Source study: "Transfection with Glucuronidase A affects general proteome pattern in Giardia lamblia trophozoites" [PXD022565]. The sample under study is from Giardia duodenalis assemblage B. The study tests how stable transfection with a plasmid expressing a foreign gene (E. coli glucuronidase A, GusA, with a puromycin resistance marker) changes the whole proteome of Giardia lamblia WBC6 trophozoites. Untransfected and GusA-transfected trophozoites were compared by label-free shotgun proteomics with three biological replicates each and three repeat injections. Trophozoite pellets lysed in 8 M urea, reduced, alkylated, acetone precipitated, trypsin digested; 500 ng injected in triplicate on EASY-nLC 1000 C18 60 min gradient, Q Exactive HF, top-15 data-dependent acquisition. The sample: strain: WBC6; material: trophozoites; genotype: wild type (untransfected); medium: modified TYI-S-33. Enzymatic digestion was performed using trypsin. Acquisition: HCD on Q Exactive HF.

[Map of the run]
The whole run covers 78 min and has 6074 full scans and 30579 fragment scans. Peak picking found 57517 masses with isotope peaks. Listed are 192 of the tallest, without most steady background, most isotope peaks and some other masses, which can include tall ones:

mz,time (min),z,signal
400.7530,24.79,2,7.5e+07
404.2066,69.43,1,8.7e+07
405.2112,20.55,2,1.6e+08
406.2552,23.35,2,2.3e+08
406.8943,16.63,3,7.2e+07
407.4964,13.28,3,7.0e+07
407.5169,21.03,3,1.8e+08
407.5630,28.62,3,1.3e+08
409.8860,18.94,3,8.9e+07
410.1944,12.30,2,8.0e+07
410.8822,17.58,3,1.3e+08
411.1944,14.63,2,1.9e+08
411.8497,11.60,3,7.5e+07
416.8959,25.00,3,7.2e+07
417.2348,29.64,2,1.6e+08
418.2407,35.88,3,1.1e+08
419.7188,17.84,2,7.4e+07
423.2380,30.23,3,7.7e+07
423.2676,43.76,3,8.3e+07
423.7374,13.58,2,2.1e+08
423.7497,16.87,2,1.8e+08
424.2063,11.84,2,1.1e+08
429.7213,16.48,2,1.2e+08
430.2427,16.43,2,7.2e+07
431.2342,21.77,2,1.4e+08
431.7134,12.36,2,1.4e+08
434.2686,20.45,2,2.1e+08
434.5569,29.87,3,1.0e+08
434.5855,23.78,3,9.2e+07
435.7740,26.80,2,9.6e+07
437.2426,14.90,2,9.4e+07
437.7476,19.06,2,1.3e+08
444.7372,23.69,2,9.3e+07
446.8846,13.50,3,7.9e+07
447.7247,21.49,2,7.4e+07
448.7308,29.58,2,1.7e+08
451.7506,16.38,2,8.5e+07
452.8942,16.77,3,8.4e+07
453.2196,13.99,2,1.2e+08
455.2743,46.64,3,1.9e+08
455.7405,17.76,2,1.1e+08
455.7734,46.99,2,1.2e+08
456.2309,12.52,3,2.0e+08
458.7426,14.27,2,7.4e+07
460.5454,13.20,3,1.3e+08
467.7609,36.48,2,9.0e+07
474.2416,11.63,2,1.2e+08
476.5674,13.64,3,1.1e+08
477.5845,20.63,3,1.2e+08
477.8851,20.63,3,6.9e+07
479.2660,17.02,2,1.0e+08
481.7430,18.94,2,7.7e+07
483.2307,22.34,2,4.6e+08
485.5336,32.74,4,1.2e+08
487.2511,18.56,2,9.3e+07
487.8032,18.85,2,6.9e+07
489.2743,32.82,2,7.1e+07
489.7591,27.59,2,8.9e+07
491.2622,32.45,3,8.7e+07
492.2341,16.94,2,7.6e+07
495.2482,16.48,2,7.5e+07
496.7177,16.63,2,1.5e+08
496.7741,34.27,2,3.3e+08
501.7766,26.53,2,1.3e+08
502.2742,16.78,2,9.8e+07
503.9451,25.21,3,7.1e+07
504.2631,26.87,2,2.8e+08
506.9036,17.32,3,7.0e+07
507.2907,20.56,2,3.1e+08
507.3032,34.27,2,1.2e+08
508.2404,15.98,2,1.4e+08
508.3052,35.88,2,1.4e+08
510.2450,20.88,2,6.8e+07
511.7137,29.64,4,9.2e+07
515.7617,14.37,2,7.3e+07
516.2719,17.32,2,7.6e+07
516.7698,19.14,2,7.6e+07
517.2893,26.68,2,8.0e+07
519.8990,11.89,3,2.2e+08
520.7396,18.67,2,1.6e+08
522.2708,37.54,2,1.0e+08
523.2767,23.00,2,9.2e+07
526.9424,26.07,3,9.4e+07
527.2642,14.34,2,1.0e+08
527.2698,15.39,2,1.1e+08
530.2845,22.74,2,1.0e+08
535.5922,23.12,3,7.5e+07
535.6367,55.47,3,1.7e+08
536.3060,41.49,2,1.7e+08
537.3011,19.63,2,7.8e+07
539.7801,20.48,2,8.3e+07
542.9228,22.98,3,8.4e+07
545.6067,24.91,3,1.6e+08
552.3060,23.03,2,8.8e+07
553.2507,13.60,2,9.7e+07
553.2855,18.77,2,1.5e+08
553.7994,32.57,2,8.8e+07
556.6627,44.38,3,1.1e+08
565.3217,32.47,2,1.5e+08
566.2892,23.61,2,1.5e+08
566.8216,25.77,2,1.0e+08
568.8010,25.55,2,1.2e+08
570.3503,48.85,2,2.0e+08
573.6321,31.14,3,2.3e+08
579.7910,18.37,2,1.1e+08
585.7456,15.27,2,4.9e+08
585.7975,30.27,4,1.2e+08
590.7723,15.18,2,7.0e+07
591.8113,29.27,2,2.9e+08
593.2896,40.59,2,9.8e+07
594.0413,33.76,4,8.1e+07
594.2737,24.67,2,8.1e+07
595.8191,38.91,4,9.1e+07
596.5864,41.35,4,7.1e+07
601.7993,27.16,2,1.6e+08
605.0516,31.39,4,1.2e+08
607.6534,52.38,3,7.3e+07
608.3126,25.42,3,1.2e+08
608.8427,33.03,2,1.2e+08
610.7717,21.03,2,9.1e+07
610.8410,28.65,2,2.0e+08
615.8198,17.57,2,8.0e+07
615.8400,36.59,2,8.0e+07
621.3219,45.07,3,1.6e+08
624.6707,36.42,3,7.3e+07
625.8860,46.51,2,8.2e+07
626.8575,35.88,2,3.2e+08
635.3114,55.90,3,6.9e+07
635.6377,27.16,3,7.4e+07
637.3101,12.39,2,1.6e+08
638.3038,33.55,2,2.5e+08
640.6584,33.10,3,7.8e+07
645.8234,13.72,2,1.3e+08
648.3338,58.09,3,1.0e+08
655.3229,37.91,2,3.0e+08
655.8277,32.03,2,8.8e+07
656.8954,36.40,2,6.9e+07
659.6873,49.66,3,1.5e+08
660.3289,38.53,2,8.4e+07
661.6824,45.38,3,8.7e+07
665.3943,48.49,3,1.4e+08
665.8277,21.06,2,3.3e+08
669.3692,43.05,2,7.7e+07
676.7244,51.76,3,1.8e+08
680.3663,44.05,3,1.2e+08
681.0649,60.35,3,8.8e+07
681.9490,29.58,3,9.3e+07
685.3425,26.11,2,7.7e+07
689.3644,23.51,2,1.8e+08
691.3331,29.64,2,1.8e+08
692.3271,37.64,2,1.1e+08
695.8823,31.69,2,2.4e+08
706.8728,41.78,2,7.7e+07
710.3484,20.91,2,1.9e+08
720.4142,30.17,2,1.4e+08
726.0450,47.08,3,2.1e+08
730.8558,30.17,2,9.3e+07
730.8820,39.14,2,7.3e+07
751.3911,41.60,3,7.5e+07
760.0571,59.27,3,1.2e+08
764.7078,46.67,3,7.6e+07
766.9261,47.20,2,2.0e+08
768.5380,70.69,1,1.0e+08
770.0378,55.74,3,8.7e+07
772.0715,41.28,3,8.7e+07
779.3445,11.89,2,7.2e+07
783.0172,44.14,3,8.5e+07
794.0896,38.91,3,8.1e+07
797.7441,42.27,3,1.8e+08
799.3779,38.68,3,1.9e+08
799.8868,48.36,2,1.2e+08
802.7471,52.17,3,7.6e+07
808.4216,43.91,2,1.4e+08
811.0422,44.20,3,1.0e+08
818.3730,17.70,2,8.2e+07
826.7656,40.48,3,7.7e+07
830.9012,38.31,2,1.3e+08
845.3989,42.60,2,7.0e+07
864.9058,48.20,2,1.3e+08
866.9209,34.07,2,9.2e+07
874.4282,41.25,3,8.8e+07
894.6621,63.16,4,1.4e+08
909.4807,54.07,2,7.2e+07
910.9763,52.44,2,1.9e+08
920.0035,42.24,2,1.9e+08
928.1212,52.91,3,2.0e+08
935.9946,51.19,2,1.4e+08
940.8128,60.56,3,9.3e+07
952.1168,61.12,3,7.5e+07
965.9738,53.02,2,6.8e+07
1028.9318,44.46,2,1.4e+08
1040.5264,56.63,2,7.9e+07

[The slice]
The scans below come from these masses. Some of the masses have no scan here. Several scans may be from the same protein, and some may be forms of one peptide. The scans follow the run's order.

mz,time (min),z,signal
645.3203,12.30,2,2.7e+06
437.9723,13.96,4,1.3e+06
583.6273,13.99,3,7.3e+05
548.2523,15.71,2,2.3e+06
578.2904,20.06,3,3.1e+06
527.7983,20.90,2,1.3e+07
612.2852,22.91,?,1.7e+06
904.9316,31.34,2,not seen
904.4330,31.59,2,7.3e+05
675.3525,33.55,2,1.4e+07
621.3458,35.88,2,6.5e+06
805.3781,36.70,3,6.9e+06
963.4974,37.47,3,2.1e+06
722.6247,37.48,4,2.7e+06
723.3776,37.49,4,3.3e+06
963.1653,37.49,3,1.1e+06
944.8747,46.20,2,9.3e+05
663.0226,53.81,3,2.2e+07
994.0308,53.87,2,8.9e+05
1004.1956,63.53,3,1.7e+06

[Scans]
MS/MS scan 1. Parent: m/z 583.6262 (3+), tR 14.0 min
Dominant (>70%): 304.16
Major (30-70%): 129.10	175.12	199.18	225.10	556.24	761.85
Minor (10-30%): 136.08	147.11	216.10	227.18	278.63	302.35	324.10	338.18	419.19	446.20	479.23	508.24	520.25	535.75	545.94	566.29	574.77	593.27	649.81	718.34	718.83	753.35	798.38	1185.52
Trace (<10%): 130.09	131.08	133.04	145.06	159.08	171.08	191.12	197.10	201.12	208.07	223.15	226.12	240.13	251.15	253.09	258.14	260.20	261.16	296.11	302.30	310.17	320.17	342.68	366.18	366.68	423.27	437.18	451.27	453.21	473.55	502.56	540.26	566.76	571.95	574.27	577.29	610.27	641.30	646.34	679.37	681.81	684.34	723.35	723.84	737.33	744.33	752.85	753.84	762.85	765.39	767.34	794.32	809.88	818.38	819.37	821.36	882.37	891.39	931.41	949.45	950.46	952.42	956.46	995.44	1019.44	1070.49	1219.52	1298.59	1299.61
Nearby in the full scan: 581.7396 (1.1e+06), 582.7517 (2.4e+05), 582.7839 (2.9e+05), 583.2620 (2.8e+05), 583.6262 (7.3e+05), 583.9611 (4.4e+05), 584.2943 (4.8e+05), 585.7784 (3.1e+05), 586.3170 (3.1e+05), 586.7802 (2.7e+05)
Identified fragments:
175.12	y1+ +R
304.16	y2+ +E
419.19	y3+ +D
556.24	y4+ +H
278.63	y4++
684.34	y5+ +K
342.68	y5++
798.38	y6+ +N
956.46	y8+ +GT
1070.49	y9+ +N
535.75	y9++
1185.52	y10+ +D
593.27	y10++
1298.59	y11+ +L
649.81	y11++
718.34	y12++ +H
479.23	y12+++
761.85	y13++ +S
508.24	y13+++
818.38	y14++ +L
545.94	y14+++
227.18	b2+ +IL
451.27	b4+ +SH
679.37	b6+ +LD
723.35	b13++
641.30	y11-NH3++
752.85	y13-H2O++
753.35	y13-NH3++
809.88	y14-NH3++
199.18	a2+
423.27	a4+
131.08	int GT-CO
159.08	int GT
197.10	int SH-CO
201.12	int LS
216.10	int TN
223.15	int HL-CO
225.10	int SH
251.15	int HL
253.09	int HD
320.17	int LSH-H2O
338.18	int LSH
366.18	int HLD
453.21	int SHLD
Suggested sequence: ILSHLDNGTNKHDER, probability 0.99

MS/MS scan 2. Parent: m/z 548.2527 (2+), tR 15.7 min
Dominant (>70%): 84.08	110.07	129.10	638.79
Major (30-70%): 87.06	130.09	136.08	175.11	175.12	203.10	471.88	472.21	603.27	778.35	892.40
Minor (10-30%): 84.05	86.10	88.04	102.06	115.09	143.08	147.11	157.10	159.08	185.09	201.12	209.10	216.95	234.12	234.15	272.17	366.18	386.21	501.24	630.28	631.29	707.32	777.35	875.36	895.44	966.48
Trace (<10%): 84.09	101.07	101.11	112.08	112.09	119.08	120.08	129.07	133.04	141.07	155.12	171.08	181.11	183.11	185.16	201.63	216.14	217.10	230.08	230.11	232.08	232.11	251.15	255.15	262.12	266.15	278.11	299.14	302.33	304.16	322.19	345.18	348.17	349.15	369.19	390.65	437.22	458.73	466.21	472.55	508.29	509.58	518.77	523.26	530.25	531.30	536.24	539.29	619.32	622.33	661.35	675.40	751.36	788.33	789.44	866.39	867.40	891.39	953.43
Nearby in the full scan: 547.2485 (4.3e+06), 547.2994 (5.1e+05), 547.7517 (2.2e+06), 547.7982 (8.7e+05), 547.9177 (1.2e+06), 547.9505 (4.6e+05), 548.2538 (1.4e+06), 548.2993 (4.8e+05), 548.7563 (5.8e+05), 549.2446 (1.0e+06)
Identified fragments:
175.12	y1+ +R
508.29	y4+ +AYV
622.33	y5+ +N
751.36	y6+ +E
866.39	y7+ +D
953.43	y8+ +S
143.08	b2+ +AA
230.11	b3+ +S
115.09	a2+
84.05	immonium E-H2O
87.06	immonium N
88.04	immonium D
102.06	immonium E
112.09	immonium R-NH3
136.08	immonium Y
Suggested sequence: AASDENAYVR, probability 0.90

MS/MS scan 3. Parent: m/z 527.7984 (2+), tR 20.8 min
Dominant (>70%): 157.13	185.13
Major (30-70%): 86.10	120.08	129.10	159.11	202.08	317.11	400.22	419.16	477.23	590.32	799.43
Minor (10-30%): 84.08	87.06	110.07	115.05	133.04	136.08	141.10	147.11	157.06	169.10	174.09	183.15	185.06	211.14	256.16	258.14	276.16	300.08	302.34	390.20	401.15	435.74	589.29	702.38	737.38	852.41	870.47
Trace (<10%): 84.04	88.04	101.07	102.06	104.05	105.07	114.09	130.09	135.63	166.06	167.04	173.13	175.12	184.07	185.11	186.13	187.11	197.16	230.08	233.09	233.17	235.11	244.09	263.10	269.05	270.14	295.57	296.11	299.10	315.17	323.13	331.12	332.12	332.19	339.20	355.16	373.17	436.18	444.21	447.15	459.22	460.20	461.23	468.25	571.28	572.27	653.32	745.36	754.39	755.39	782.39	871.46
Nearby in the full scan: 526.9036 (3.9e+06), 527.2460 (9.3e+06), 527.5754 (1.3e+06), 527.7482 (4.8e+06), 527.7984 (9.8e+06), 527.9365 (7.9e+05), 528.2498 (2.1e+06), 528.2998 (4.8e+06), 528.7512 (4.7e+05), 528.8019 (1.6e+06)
Identified fragments:
147.11	y1+ +K
332.19	y3+ +GQ
461.23	y4+ +E
589.29	y5+ +Q
702.38	y6+ +L
799.43	y7+ +P
400.22	y7++
870.47	y8+ +A
435.74	y8++
185.13	b2+ +AL
256.16	b3+ +A
129.10	y1-H2O+
130.09	y1-NH3+
258.14	y2-NH3+
315.17	y3-NH3+
444.21	y4-NH3+
571.28	y5-H2O+
572.27	y5-NH3+
157.13	a2+
339.20	int PLQ
468.25	int PLQE
653.32	int PLQEGQ
84.04	immonium E-H2O
84.08	immonium K-NH3
86.10	immonium L/I
101.07	immonium Q
102.06	immonium E
Suggested sequence: ALAPLQEGQK, probability 0.99
Likely co-fragmented peptide: SNDFLSNEK (2+, m/z 527.25): b2+ 202.08, y2+ 276.16, b3+ 317.11, y3+ 390.20, y4+ 477.23, y5+ 590.32, y6+ 737.38, y7+ 852.41

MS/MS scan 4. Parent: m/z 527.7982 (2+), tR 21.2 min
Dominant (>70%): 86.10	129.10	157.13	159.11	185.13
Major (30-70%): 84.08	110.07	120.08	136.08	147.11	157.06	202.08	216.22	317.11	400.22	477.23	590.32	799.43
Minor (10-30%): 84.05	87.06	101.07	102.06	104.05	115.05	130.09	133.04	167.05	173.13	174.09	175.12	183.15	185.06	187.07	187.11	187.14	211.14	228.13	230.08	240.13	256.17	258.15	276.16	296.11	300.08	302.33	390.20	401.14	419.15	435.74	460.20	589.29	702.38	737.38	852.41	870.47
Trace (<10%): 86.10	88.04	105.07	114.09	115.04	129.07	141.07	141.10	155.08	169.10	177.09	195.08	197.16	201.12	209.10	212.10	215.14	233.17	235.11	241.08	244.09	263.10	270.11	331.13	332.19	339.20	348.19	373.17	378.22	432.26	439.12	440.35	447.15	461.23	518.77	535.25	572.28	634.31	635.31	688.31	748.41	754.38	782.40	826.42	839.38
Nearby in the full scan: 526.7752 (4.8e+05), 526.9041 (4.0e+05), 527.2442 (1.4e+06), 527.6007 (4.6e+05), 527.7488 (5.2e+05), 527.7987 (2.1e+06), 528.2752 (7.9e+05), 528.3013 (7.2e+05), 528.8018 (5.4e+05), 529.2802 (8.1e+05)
Same precursor as scan 3 and at about the same time. Recurring here: scan 3's y3+, y4+, y5+, y6+, y7+, y7++, y8+ and y8++.
Identified fragments:
147.11	y1+ +K
332.19	y3+ +GQ
461.23	y4+ +E
589.29	y5+ +Q
702.38	y6+ +L
799.43	y7+ +P
400.22	y7++
870.47	y8+ +A
435.74	y8++
185.13	b2+ +AL
256.17	b3+ +A
129.10	y1-H2O+
130.09	y1-NH3+
258.15	y2-NH3+
782.40	y7-NH3+
157.13	a2+
339.20	int PLQ
84.05	immonium E-H2O
84.08	immonium K-NH3
86.10	immonium L/I
101.07	immonium Q
102.06	immonium E
Suggested sequence: ALAPLQEGQK, probability 0.99
Likely co-fragmented peptide: SNDFLSNEK (2+, m/z 527.25): b2+ 202.08, y2+ 276.16, b3+ 317.11, y3+ 390.20, y4+ 477.23, y5+ 590.32, y6+ 737.38, y7+ 852.41

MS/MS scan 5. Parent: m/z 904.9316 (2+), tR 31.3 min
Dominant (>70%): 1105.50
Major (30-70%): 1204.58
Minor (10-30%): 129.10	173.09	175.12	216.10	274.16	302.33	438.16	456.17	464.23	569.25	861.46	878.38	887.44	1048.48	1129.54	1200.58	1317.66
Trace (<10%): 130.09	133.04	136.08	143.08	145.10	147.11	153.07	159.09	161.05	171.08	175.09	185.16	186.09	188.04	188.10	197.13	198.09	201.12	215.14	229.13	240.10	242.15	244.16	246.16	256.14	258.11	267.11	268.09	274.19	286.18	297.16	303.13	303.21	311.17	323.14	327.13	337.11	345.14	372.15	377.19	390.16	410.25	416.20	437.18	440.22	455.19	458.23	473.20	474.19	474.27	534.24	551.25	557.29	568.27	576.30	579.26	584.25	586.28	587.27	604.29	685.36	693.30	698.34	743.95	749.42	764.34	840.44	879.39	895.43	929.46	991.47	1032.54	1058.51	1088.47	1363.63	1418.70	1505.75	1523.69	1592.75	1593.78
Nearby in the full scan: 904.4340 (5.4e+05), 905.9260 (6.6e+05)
Identified fragments:
175.12	y1+ +R
246.16	y2+ +A
377.19	y3+ +M
464.23	y4+ +S
579.26	y5+ +D
693.30	y6+ +N
764.34	y7+ +A
878.38	y8+ +N
991.47	y9+ +L
1048.48	y10+ +G
1105.50	y11+ +G
1204.58	y12+ +V
1317.66	y13+ +L
1418.70	y14+ +T
1505.75	y15+ +S
1592.75	y16+ +S
216.10	b2+ +QS
303.13	b3+ +S
390.16	b4+ +S
604.29	b6+ +TL
1088.47	y11-NH3+
198.09	b2-H2O+
372.15	b4-H2O+
473.20	b5-H2O+
474.19	b5-NH3+
586.28	b6-H2O+
587.27	b6-NH3+
685.36	b7-H2O+
188.10	a2+
895.43	parent-H2O++
186.09	int NA
197.13	int TL-H2O
215.14	int TL
Suggested sequence: QSSSTLVGGLNANDSMAR as its M+1 isotope, probability 0.99

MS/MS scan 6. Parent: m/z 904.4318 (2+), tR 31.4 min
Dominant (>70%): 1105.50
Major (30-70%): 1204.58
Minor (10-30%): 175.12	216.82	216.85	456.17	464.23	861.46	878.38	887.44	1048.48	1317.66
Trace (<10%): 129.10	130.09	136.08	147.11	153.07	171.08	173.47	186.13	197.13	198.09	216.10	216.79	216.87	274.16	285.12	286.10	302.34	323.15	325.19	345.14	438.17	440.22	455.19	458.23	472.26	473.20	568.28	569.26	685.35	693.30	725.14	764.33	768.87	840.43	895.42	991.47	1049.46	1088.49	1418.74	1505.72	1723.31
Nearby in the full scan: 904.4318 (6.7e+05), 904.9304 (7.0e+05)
Identified fragments:
175.12	y1+ +R
464.23	y4+ +SMA
693.30	y6+ +ND
764.33	y7+ +A
878.38	y8+ +N
991.47	y9+ +L
1048.48	y10+ +G
1105.50	y11+ +G
1204.58	y12+ +V
1317.66	y13+ +L
1505.72	y15+ +ST
216.10	b2+ +QS
1088.49	y11-NH3+
198.09	b2-H2O+
285.12	b3-H2O+
286.10	b3-NH3+
473.20	b5-H2O+
685.35	b7-H2O+
895.42	parent-H2O++
Suggested sequence: QSSSTLVGGLNANDSMAR, probability 0.99

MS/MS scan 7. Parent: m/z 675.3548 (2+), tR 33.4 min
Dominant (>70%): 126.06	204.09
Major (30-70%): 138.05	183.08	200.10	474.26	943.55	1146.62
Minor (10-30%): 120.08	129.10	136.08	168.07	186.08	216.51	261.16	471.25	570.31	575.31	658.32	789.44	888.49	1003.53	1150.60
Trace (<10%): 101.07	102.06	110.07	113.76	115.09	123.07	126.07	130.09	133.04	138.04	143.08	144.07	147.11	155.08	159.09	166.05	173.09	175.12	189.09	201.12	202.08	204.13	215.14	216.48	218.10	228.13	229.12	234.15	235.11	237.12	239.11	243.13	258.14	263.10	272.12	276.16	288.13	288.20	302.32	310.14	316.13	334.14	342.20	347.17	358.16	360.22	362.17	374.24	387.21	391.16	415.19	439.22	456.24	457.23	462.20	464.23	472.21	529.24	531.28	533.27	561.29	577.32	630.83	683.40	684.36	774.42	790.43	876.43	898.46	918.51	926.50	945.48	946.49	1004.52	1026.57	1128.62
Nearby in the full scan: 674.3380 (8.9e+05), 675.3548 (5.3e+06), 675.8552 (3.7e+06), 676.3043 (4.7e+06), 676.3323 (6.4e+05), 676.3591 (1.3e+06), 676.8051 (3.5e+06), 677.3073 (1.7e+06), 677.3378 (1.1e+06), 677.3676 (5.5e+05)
Identified fragments:
147.11	y1+ +K
276.16	y2+ +E
474.26	y4+ +PT
575.31	y5+ +T
789.44	y7+ +LT
888.49	y8+ +V
1003.53	y9+ +D
1150.60	y10+ +F
200.10	b2+ +AQ
347.17	b3+ +F
462.20	b4+ +D
129.10	y1-H2O+
130.09	y1-NH3+
258.14	y2-H2O+
456.24	y4-H2O+
457.23	y4-NH3+
630.83	y11-H2O++
183.08	b2-NH3+
362.17	int FDV
101.07	immonium Q
102.06	immonium E
120.08	immonium F
Suggested sequence: AQFDVLTTPTEK, probability 0.90

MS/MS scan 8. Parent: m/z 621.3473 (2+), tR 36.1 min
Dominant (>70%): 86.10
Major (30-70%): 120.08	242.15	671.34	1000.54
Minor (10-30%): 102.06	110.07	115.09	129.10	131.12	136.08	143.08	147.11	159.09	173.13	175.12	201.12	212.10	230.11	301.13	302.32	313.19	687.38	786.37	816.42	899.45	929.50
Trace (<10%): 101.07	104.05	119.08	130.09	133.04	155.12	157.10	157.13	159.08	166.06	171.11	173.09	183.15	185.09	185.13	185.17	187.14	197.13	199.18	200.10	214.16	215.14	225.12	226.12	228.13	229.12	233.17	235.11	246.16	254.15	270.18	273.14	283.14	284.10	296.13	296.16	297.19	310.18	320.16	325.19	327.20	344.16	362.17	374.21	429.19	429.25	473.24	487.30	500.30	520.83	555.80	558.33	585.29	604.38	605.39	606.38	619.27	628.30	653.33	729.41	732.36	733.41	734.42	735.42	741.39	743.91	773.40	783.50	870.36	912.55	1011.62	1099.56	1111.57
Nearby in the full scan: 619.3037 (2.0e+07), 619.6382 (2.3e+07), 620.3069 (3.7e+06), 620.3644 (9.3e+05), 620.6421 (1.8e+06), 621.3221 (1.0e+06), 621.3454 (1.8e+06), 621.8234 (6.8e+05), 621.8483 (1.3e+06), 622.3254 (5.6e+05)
Identified fragments:
175.12	y1+ +R
246.16	y2+ +A
374.21	y3+ +Q
487.30	y4+ +L
558.33	y5+ +A
687.38	y6+ +E
816.42	y7+ +E
929.50	y8+ +L
1000.54	y9+ +A
242.15	b2+ +IQ
313.19	b3+ +A
1111.57	y10-NH3+
555.80	y10-H2O++
225.12	b2-NH3+
296.16	b3-NH3+
214.16	a2+
86.10	immonium L/I
101.07	immonium Q
102.06	immonium E
Suggested sequence: IQALEEALQAR, probability 0.99

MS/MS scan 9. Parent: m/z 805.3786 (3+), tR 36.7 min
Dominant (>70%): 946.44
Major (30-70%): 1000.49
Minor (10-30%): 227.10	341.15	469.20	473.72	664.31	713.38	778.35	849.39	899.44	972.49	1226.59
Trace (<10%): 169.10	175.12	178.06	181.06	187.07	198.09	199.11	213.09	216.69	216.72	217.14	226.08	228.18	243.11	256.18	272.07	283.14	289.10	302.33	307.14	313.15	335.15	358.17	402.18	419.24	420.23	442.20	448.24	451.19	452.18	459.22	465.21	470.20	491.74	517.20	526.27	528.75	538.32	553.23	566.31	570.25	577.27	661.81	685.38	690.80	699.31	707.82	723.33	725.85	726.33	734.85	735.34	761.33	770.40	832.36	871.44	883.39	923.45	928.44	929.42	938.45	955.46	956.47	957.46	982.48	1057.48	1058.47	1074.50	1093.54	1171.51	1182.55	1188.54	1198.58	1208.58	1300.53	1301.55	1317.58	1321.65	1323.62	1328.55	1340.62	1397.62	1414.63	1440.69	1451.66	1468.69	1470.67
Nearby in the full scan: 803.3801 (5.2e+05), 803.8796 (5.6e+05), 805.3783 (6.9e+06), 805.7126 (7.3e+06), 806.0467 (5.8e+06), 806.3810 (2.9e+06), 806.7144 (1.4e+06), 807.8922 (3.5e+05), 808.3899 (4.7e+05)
Identified fragments:
175.12	y1+ +R
335.15	y2+ +C[Carbamidomethyl]
448.24	y3+ +L
577.27	y4+ +E
664.31	y5+ +S
778.35	y6+ +N
849.39	y7+ +A
946.44	y8+ +P
473.72	y8++
1074.50	y9+ +Q
1188.54	y10+ +N
1317.58	y11+ +E
1414.63	y12+ +P
707.82	y12++
256.18	b2+ +RV
419.24	b3+ +Y
566.31	b4+ +F
713.38	b5+ +F
770.40	b6+ +G
899.44	b7+ +E
1000.49	b8+ +T
1226.59	b10+ +PE
1340.62	b11+ +N
1468.69	b12+ +Q
734.85	b12++
761.33	y6-NH3+
832.36	y7-NH3+
928.44	y8-H2O+
929.42	y8-NH3+
465.21	y8-NH3++
1057.48	y9-NH3+
528.75	y9-H2O++
1171.51	y10-NH3+
1397.62	y12-NH3+
699.31	y12-NH3++
982.48	b8-H2O+
491.74	b8-H2O++
1208.58	b10-H2O+
1323.62	b11-NH3+
661.81	b11-H2O++
1451.66	b12-NH3+
725.85	b12-H2O++
726.33	b12-NH3++
228.18	a2+
538.32	a4+
685.38	a5+
871.44	a7+
972.49	a8+
1440.69	a12+
169.10	int PA
187.07	int GE
199.11	int TP
227.10	int PE
243.11	int NQ
283.14	int PAN
341.15	int PEN
442.20	int TPEN
469.20	int PENQ
Suggested sequence: RVYFFGETPENQPANSELC[Carbamidomethyl]R, probability 0.99

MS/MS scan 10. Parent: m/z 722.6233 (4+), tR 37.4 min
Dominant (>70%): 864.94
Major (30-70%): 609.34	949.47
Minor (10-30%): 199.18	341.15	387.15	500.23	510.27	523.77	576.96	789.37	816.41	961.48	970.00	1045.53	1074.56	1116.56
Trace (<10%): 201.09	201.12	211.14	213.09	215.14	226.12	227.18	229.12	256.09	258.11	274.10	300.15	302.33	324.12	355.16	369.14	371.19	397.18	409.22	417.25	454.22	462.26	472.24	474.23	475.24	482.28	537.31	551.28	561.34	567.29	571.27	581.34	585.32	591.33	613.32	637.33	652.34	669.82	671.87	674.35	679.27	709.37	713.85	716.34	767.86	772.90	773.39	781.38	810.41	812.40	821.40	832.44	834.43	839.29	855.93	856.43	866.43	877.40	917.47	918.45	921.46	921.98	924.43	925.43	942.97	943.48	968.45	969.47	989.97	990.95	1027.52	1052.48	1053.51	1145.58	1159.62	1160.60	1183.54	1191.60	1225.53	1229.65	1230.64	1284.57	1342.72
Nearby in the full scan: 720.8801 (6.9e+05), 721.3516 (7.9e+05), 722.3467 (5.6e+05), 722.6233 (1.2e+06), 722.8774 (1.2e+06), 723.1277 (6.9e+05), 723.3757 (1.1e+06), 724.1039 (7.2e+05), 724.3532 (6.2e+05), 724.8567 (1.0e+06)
Identified fragments:
417.25	y3+ +IER
674.35	y5+ +QE
789.37	y6+ +D
917.47	y7+ +K
1045.53	y8+ +Q
1116.56	y9+ +A
1229.65	y10+ +I
1342.72	y11+ +L
671.87	y11++
772.90	y13++ +SD
816.41	y14++ +S
864.94	y15++ +P
576.96	y15+++
970.00	y17++ +PL
1027.52	y18++ +D
397.18	b4+
510.27	b5+ +I
609.34	b6+ +V
834.43	b8+ +PQ
949.47	b9+ +D
475.24	b9++
523.77	b10++ +P
1159.62	b11+ +L
773.39	b15++
921.98	b18++ +LIA
855.93	y15-H2O++
856.43	y15-NH3++
961.48	y17-NH3++
591.33	b6-H2O+
409.22	b8-NH3++
821.40	b16-NH3++
581.34	a6+
199.18	int LI-CO
201.12	int DL-CO
211.14	int PL
213.09	int DP
226.12	int PQ
227.18	int LI
229.12	int DL
258.11	int QE
341.15	int PQD
371.19	int QEI
387.15	int PSSD
500.23	int QEIE
551.28	int PQDPL
613.32	int PSSDLI
Suggested sequence: TASHIVPQDPLPSSDLIAQKDQEIER, probability 0.99

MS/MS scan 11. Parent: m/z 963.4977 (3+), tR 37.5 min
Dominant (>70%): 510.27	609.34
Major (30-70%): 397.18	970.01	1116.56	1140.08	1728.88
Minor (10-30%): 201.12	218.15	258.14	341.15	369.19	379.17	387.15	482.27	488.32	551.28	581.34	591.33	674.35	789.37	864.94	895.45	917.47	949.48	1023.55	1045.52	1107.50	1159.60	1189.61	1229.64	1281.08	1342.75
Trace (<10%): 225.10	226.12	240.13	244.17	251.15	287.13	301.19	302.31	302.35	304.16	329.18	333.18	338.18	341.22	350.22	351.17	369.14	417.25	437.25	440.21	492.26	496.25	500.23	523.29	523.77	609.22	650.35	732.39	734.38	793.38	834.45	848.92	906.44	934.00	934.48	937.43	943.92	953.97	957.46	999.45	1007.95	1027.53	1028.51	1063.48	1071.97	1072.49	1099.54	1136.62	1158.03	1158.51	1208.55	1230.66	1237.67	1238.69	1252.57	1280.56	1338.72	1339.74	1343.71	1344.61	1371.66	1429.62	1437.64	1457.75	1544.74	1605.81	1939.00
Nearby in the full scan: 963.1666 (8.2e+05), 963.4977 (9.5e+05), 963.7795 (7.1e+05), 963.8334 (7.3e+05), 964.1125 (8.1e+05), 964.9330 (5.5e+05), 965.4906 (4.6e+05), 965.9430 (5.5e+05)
Identified fragments:
304.16	y2+ +ER
417.25	y3+ +I
674.35	y5+ +QE
789.37	y6+ +D
917.47	y7+ +K
1045.52	y8+ +Q
1116.56	y9+ +A
1229.64	y10+ +I
1342.75	y11+ +L
1457.75	y12+ +D
1728.88	y15+ +PSS
864.94	y15++
1939.00	y17+ +PL
970.01	y17++
1027.53	y18++ +D
1140.08	y20++ +PQ
1189.61	y21++ +V
397.18	b4+
510.27	b5+ +I
609.34	b6+ +V
834.45	b8+ +PQ
949.48	b9+ +D
523.77	b10++ +P
1159.60	b11+ +L
1343.71	b13+ +PS
287.13	y2-NH3+
1099.54	y9-NH3+
379.17	b4-H2O+
492.26	b5-H2O+
591.33	b6-H2O+
1028.51	b10-H2O+
369.19	a4+
482.27	a5+
581.34	a6+
225.10	int SH
226.12	int PQ
251.15	int HI
338.18	int SHI
341.15	int PQD
350.22	int HIV
387.15	int PSSD
437.25	int SHIV
440.21	int VPQD
500.23	int QEIE
551.28	int PQDPL
Suggested sequence: TASHIVPQDPLPSSDLIAQKDQEIER as its M+1 isotope, probability 0.99

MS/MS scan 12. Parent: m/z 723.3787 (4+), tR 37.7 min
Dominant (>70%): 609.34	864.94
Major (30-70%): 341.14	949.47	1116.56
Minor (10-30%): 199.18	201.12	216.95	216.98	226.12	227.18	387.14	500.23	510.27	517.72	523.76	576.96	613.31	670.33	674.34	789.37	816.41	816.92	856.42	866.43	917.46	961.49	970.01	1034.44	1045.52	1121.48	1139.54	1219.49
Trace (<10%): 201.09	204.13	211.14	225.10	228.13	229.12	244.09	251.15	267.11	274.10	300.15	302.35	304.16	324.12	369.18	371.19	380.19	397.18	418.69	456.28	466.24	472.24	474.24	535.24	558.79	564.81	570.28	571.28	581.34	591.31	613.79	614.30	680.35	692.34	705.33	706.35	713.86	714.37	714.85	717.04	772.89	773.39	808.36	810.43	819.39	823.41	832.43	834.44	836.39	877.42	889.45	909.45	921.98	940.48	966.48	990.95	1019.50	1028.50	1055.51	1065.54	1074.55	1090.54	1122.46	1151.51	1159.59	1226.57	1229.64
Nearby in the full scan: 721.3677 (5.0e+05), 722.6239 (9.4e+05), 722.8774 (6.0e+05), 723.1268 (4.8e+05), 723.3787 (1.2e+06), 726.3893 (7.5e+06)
Identified fragments:
304.16	y2+ +ER
674.34	y5+ +QEI
789.37	y6+ +D
917.46	y7+ +K
1045.52	y8+ +Q
1116.56	y9+ +A
558.79	y9++
1229.64	y10+ +I
772.89	y13++ +SDL
816.41	y14++ +S
864.94	y15++ +P
576.96	y15+++
970.01	y17++ +PL
397.18	b4+
510.27	b5+ +I
609.34	b6+ +V
834.44	b8+ +PQ
949.47	b9+ +D
523.76	b10++ +P
1159.59	b11+ +L
773.39	b15++
921.98	b18++ +LIA
856.42	y15-NH3++
961.49	y17-NH3++
591.31	b6-H2O+
466.24	b9-H2O++
1028.50	b10-H2O+
581.34	a6+
199.18	int LI-CO
201.12	int DL-CO
211.14	int PL
225.10	int SH
226.12	int PQ
227.18	int LI
229.12	int DL
244.09	int QD
251.15	int HI
341.14	int PQD
371.19	int QEI
500.23	int QEIE
613.31	int PSSDLI
816.92	y14++ M+1
Suggested sequence: TASHIVPQDPLPSSDLIAQKDQEIER as its M+3 isotope, probability 0.99

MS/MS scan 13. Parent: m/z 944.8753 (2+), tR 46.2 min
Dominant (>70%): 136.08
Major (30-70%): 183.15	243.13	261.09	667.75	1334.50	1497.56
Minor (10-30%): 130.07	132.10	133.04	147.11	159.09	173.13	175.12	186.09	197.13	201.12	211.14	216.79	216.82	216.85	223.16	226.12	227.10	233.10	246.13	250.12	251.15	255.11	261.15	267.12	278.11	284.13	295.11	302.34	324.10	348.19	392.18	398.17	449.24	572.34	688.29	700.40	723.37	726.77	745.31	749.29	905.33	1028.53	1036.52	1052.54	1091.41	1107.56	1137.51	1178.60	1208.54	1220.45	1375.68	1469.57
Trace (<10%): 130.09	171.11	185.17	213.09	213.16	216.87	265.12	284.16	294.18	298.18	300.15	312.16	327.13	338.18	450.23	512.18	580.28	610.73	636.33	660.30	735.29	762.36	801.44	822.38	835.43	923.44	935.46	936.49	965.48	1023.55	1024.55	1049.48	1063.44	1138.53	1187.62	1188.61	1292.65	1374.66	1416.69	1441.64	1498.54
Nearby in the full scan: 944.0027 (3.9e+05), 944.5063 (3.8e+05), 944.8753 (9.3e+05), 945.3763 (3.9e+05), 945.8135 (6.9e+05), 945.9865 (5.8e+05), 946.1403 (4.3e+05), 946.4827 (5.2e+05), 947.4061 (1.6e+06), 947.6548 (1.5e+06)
Identified fragments:
132.10	y1+ +L
392.18	y3+ +ME
324.10	b2+ +YC[Carbamidomethyl]
688.29	b5+ +NLH
745.31	b6+ +G
905.33	b7+ +C[Carbamidomethyl]
1091.41	b8+ +W
1220.45	b9+ +E
610.73	b9++
1334.50	b10+ +N
667.75	b10++
1497.56	b11+ +Y
749.29	b11++
243.13	y2-H2O+
1469.57	a11+
133.04	immonium C(cam)
136.08	immonium Y
159.09	immonium W
Suggested sequence: YC[Carbamidomethyl]NLHGC[Carbamidomethyl]WENYMEL, probability 0.99

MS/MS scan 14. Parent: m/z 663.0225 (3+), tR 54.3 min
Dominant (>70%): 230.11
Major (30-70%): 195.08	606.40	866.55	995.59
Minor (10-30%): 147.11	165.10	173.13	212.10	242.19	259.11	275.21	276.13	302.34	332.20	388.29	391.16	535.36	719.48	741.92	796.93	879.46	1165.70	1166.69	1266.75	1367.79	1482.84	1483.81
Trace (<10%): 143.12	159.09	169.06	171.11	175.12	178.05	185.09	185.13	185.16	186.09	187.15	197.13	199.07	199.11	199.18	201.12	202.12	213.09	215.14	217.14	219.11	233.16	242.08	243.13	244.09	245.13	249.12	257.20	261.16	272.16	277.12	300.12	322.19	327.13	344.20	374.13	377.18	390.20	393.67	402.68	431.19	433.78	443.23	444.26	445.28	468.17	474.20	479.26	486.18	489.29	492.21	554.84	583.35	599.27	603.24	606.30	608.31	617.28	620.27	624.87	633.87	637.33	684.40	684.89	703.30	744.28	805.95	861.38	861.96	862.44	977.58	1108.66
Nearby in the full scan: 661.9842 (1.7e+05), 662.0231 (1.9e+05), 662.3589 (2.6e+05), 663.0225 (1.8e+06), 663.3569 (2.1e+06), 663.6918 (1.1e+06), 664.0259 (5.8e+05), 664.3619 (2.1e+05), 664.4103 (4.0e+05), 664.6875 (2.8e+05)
Identified fragments:
147.11	y1+ +K
275.21	y2+ +K
388.29	y3+ +L
535.36	y4+ +F
606.40	y5+ +A
719.48	y6+ +I
866.55	y7+ +F
433.78	y7++
995.59	y8+ +E
1108.66	y9+ +L
554.84	y9++
1165.70	y10+ +G
583.35	y10++
1266.75	y11+ +T
633.87	y11++
1367.79	y12+ +T
684.40	y12++
1482.84	y13+ +D
741.92	y13++
805.95	y14++ +Q
230.11	b2+ +TQ
377.18	b3+ +F
620.27	b5+ +QD
257.20	y2-H2O+
977.58	y8-H2O+
489.29	y8-H2O++
624.87	y11-H2O++
796.93	y14-H2O++
212.10	b2-H2O+
213.09	b2-NH3+
603.24	b5-NH3+
703.30	b6-H2O+
861.38	b8-H2O+
202.12	a2+
143.12	int GL-CO
171.11	int GL
185.13	int IA
215.14	int LE-CO
219.11	int AF
233.16	int FI-CO
242.19	int LK
243.13	int LE
244.09	int QD
249.12	int EF-CO
259.11	int EF-H2O
261.16	int FI
272.16	int TGL
276.13	int QF
277.12	int EF
332.20	int FIA
390.20	int LEF
391.16	int FQD
445.28	int IAFL
479.26	int FIAF
492.21	int FQDT
Suggested sequence: TQFQDTTGLEFIAFLKK, probability 0.99

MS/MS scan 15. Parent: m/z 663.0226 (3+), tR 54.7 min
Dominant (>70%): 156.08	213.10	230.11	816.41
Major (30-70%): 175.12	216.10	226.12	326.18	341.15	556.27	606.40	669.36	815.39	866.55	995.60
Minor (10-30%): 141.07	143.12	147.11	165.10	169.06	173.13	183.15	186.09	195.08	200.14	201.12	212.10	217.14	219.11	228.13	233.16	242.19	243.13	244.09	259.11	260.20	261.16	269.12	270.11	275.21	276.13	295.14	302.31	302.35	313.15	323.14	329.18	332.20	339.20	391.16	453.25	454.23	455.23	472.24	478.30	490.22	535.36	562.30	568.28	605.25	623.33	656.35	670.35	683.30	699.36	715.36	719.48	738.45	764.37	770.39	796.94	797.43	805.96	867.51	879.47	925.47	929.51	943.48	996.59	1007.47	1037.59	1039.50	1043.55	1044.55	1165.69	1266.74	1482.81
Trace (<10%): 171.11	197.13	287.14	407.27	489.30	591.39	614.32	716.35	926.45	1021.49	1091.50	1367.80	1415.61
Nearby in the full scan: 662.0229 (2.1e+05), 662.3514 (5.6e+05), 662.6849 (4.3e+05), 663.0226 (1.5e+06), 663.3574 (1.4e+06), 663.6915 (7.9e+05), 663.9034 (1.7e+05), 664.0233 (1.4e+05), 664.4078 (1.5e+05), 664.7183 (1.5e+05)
Same precursor as scan 14 and at about the same time. Shared peaks include that scan's y5+, y6+, y7+, y8+, y10+, y11+, y12+ and y14++.
Identified fragments:
147.11	y1+ +K
275.21	y2+ +K
535.36	y4+ +FL
606.40	y5+ +A
719.48	y6+ +I
866.55	y7+ +F
995.60	y8+ +E
1165.69	y10+ +GL
1266.74	y11+ +T
1367.80	y12+ +T
1482.81	y13+ +D
805.96	y14++ +Q
879.47	y15++ +F
230.11	b2+ +TQ
489.30	y8-H2O++
796.94	y14-H2O++
797.43	y14-NH3++
212.10	b2-H2O+
332.20	int FIA
391.16	int FQD
Suggested sequence: TQFQDTTGLEFIAFLKK, probability 0.99

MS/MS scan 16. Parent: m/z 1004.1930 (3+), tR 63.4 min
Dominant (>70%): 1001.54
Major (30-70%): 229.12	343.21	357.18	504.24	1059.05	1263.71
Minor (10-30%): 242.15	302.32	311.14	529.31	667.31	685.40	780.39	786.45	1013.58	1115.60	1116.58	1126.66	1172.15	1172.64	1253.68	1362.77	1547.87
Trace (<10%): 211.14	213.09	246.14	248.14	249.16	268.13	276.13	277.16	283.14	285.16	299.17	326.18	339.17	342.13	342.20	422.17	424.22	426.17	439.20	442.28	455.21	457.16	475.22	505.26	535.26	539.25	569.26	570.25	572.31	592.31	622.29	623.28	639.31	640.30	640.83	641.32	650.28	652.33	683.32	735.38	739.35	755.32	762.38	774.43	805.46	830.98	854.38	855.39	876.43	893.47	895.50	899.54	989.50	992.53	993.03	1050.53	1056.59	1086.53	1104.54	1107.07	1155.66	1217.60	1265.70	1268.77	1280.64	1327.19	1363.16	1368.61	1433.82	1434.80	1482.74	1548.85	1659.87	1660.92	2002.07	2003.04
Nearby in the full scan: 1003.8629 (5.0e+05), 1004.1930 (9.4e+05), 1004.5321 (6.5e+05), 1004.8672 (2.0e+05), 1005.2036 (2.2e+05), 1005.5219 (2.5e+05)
Identified fragments:
343.21	y3+ +PAR
442.28	y4+ +V
529.31	y5+ +S
685.40	y7+ +GV
786.45	y8+ +T
899.54	y9+ +L
1013.58	y10+ +N
1126.66	y11+ +L
1263.71	y12+ +H
1362.77	y13+ +V
1433.82	y14+ +A
1547.87	y15+ +N
774.43	y15++
830.98	y16++ +L
895.50	y17++ +E
2002.07	y19+ +PD
1001.54	y19++
1059.05	y20++ +D
1115.60	y21++ +L
1172.15	y22++ +L
1253.68	y23++ +Y
1327.19	y24++ +F
229.12	b2+ +DL
357.18	b3+ +Q
504.24	b4+ +F
667.31	b5+ +Y
780.39	b6+ +L
893.47	b7+ +L
326.18	y3-NH3+
992.53	y19-H2O++
993.03	y19-NH3++
1050.53	y20-NH3++
1107.07	y21-NH3++
339.17	b3-H2O+
650.28	b5-NH3+
762.38	b6-H2O+
639.31	a5+
213.09	int DP
242.15	int LQ
248.14	int QF-CO
249.16	int YL-CO
276.13	int QF
277.16	int YL
283.14	int FY-CO
285.16	int NAV
299.17	int LNA
311.14	int FY
342.13	int PDE
342.20	int LLD
424.22	int FYL
439.20	int QFY
455.21	int PDEL
457.16	int DPDE
569.26	int PDELN
640.30	int PDELNA
Suggested sequence: DLQFYLLDPDELNAVHLNLTGVSVPAR as its M+1 isotope, probability 0.99

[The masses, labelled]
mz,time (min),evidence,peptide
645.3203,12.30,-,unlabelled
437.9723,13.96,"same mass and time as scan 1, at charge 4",ILSHLDNGTNKHDER
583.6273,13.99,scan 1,ILSHLDNGTNKHDER
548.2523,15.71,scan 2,AASDENAYVR
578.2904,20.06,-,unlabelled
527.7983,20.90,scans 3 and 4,ALAPLQEGQK
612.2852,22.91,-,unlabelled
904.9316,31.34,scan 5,QSSSTLVGGLNANDSMAR as its M+1 isotope
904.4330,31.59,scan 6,QSSSTLVGGLNANDSMAR
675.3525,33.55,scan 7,AQFDVLTTPTEK
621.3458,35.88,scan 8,IQALEEALQAR
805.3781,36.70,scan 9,RVYFFGETPENQPANSELC[Carbamidomethyl]R
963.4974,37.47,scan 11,TASHIVPQDPLPSSDLIAQKDQEIER as its M+1 isotope
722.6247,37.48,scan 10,TASHIVPQDPLPSSDLIAQKDQEIER
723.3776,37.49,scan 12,TASHIVPQDPLPSSDLIAQKDQEIER as its M+3 isotope
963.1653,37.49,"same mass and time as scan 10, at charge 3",TASHIVPQDPLPSSDLIAQKDQEIER
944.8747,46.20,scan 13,YC[Carbamidomethyl]NLHGC[Carbamidomethyl]WENYMEL
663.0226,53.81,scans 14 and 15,TQFQDTTGLEFIAFLKK
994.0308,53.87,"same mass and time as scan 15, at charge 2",TQFQDTTGLEFIAFLKK
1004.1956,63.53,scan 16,DLQFYLLDPDELNAVHLNLTGVSVPAR as its M+1 isotope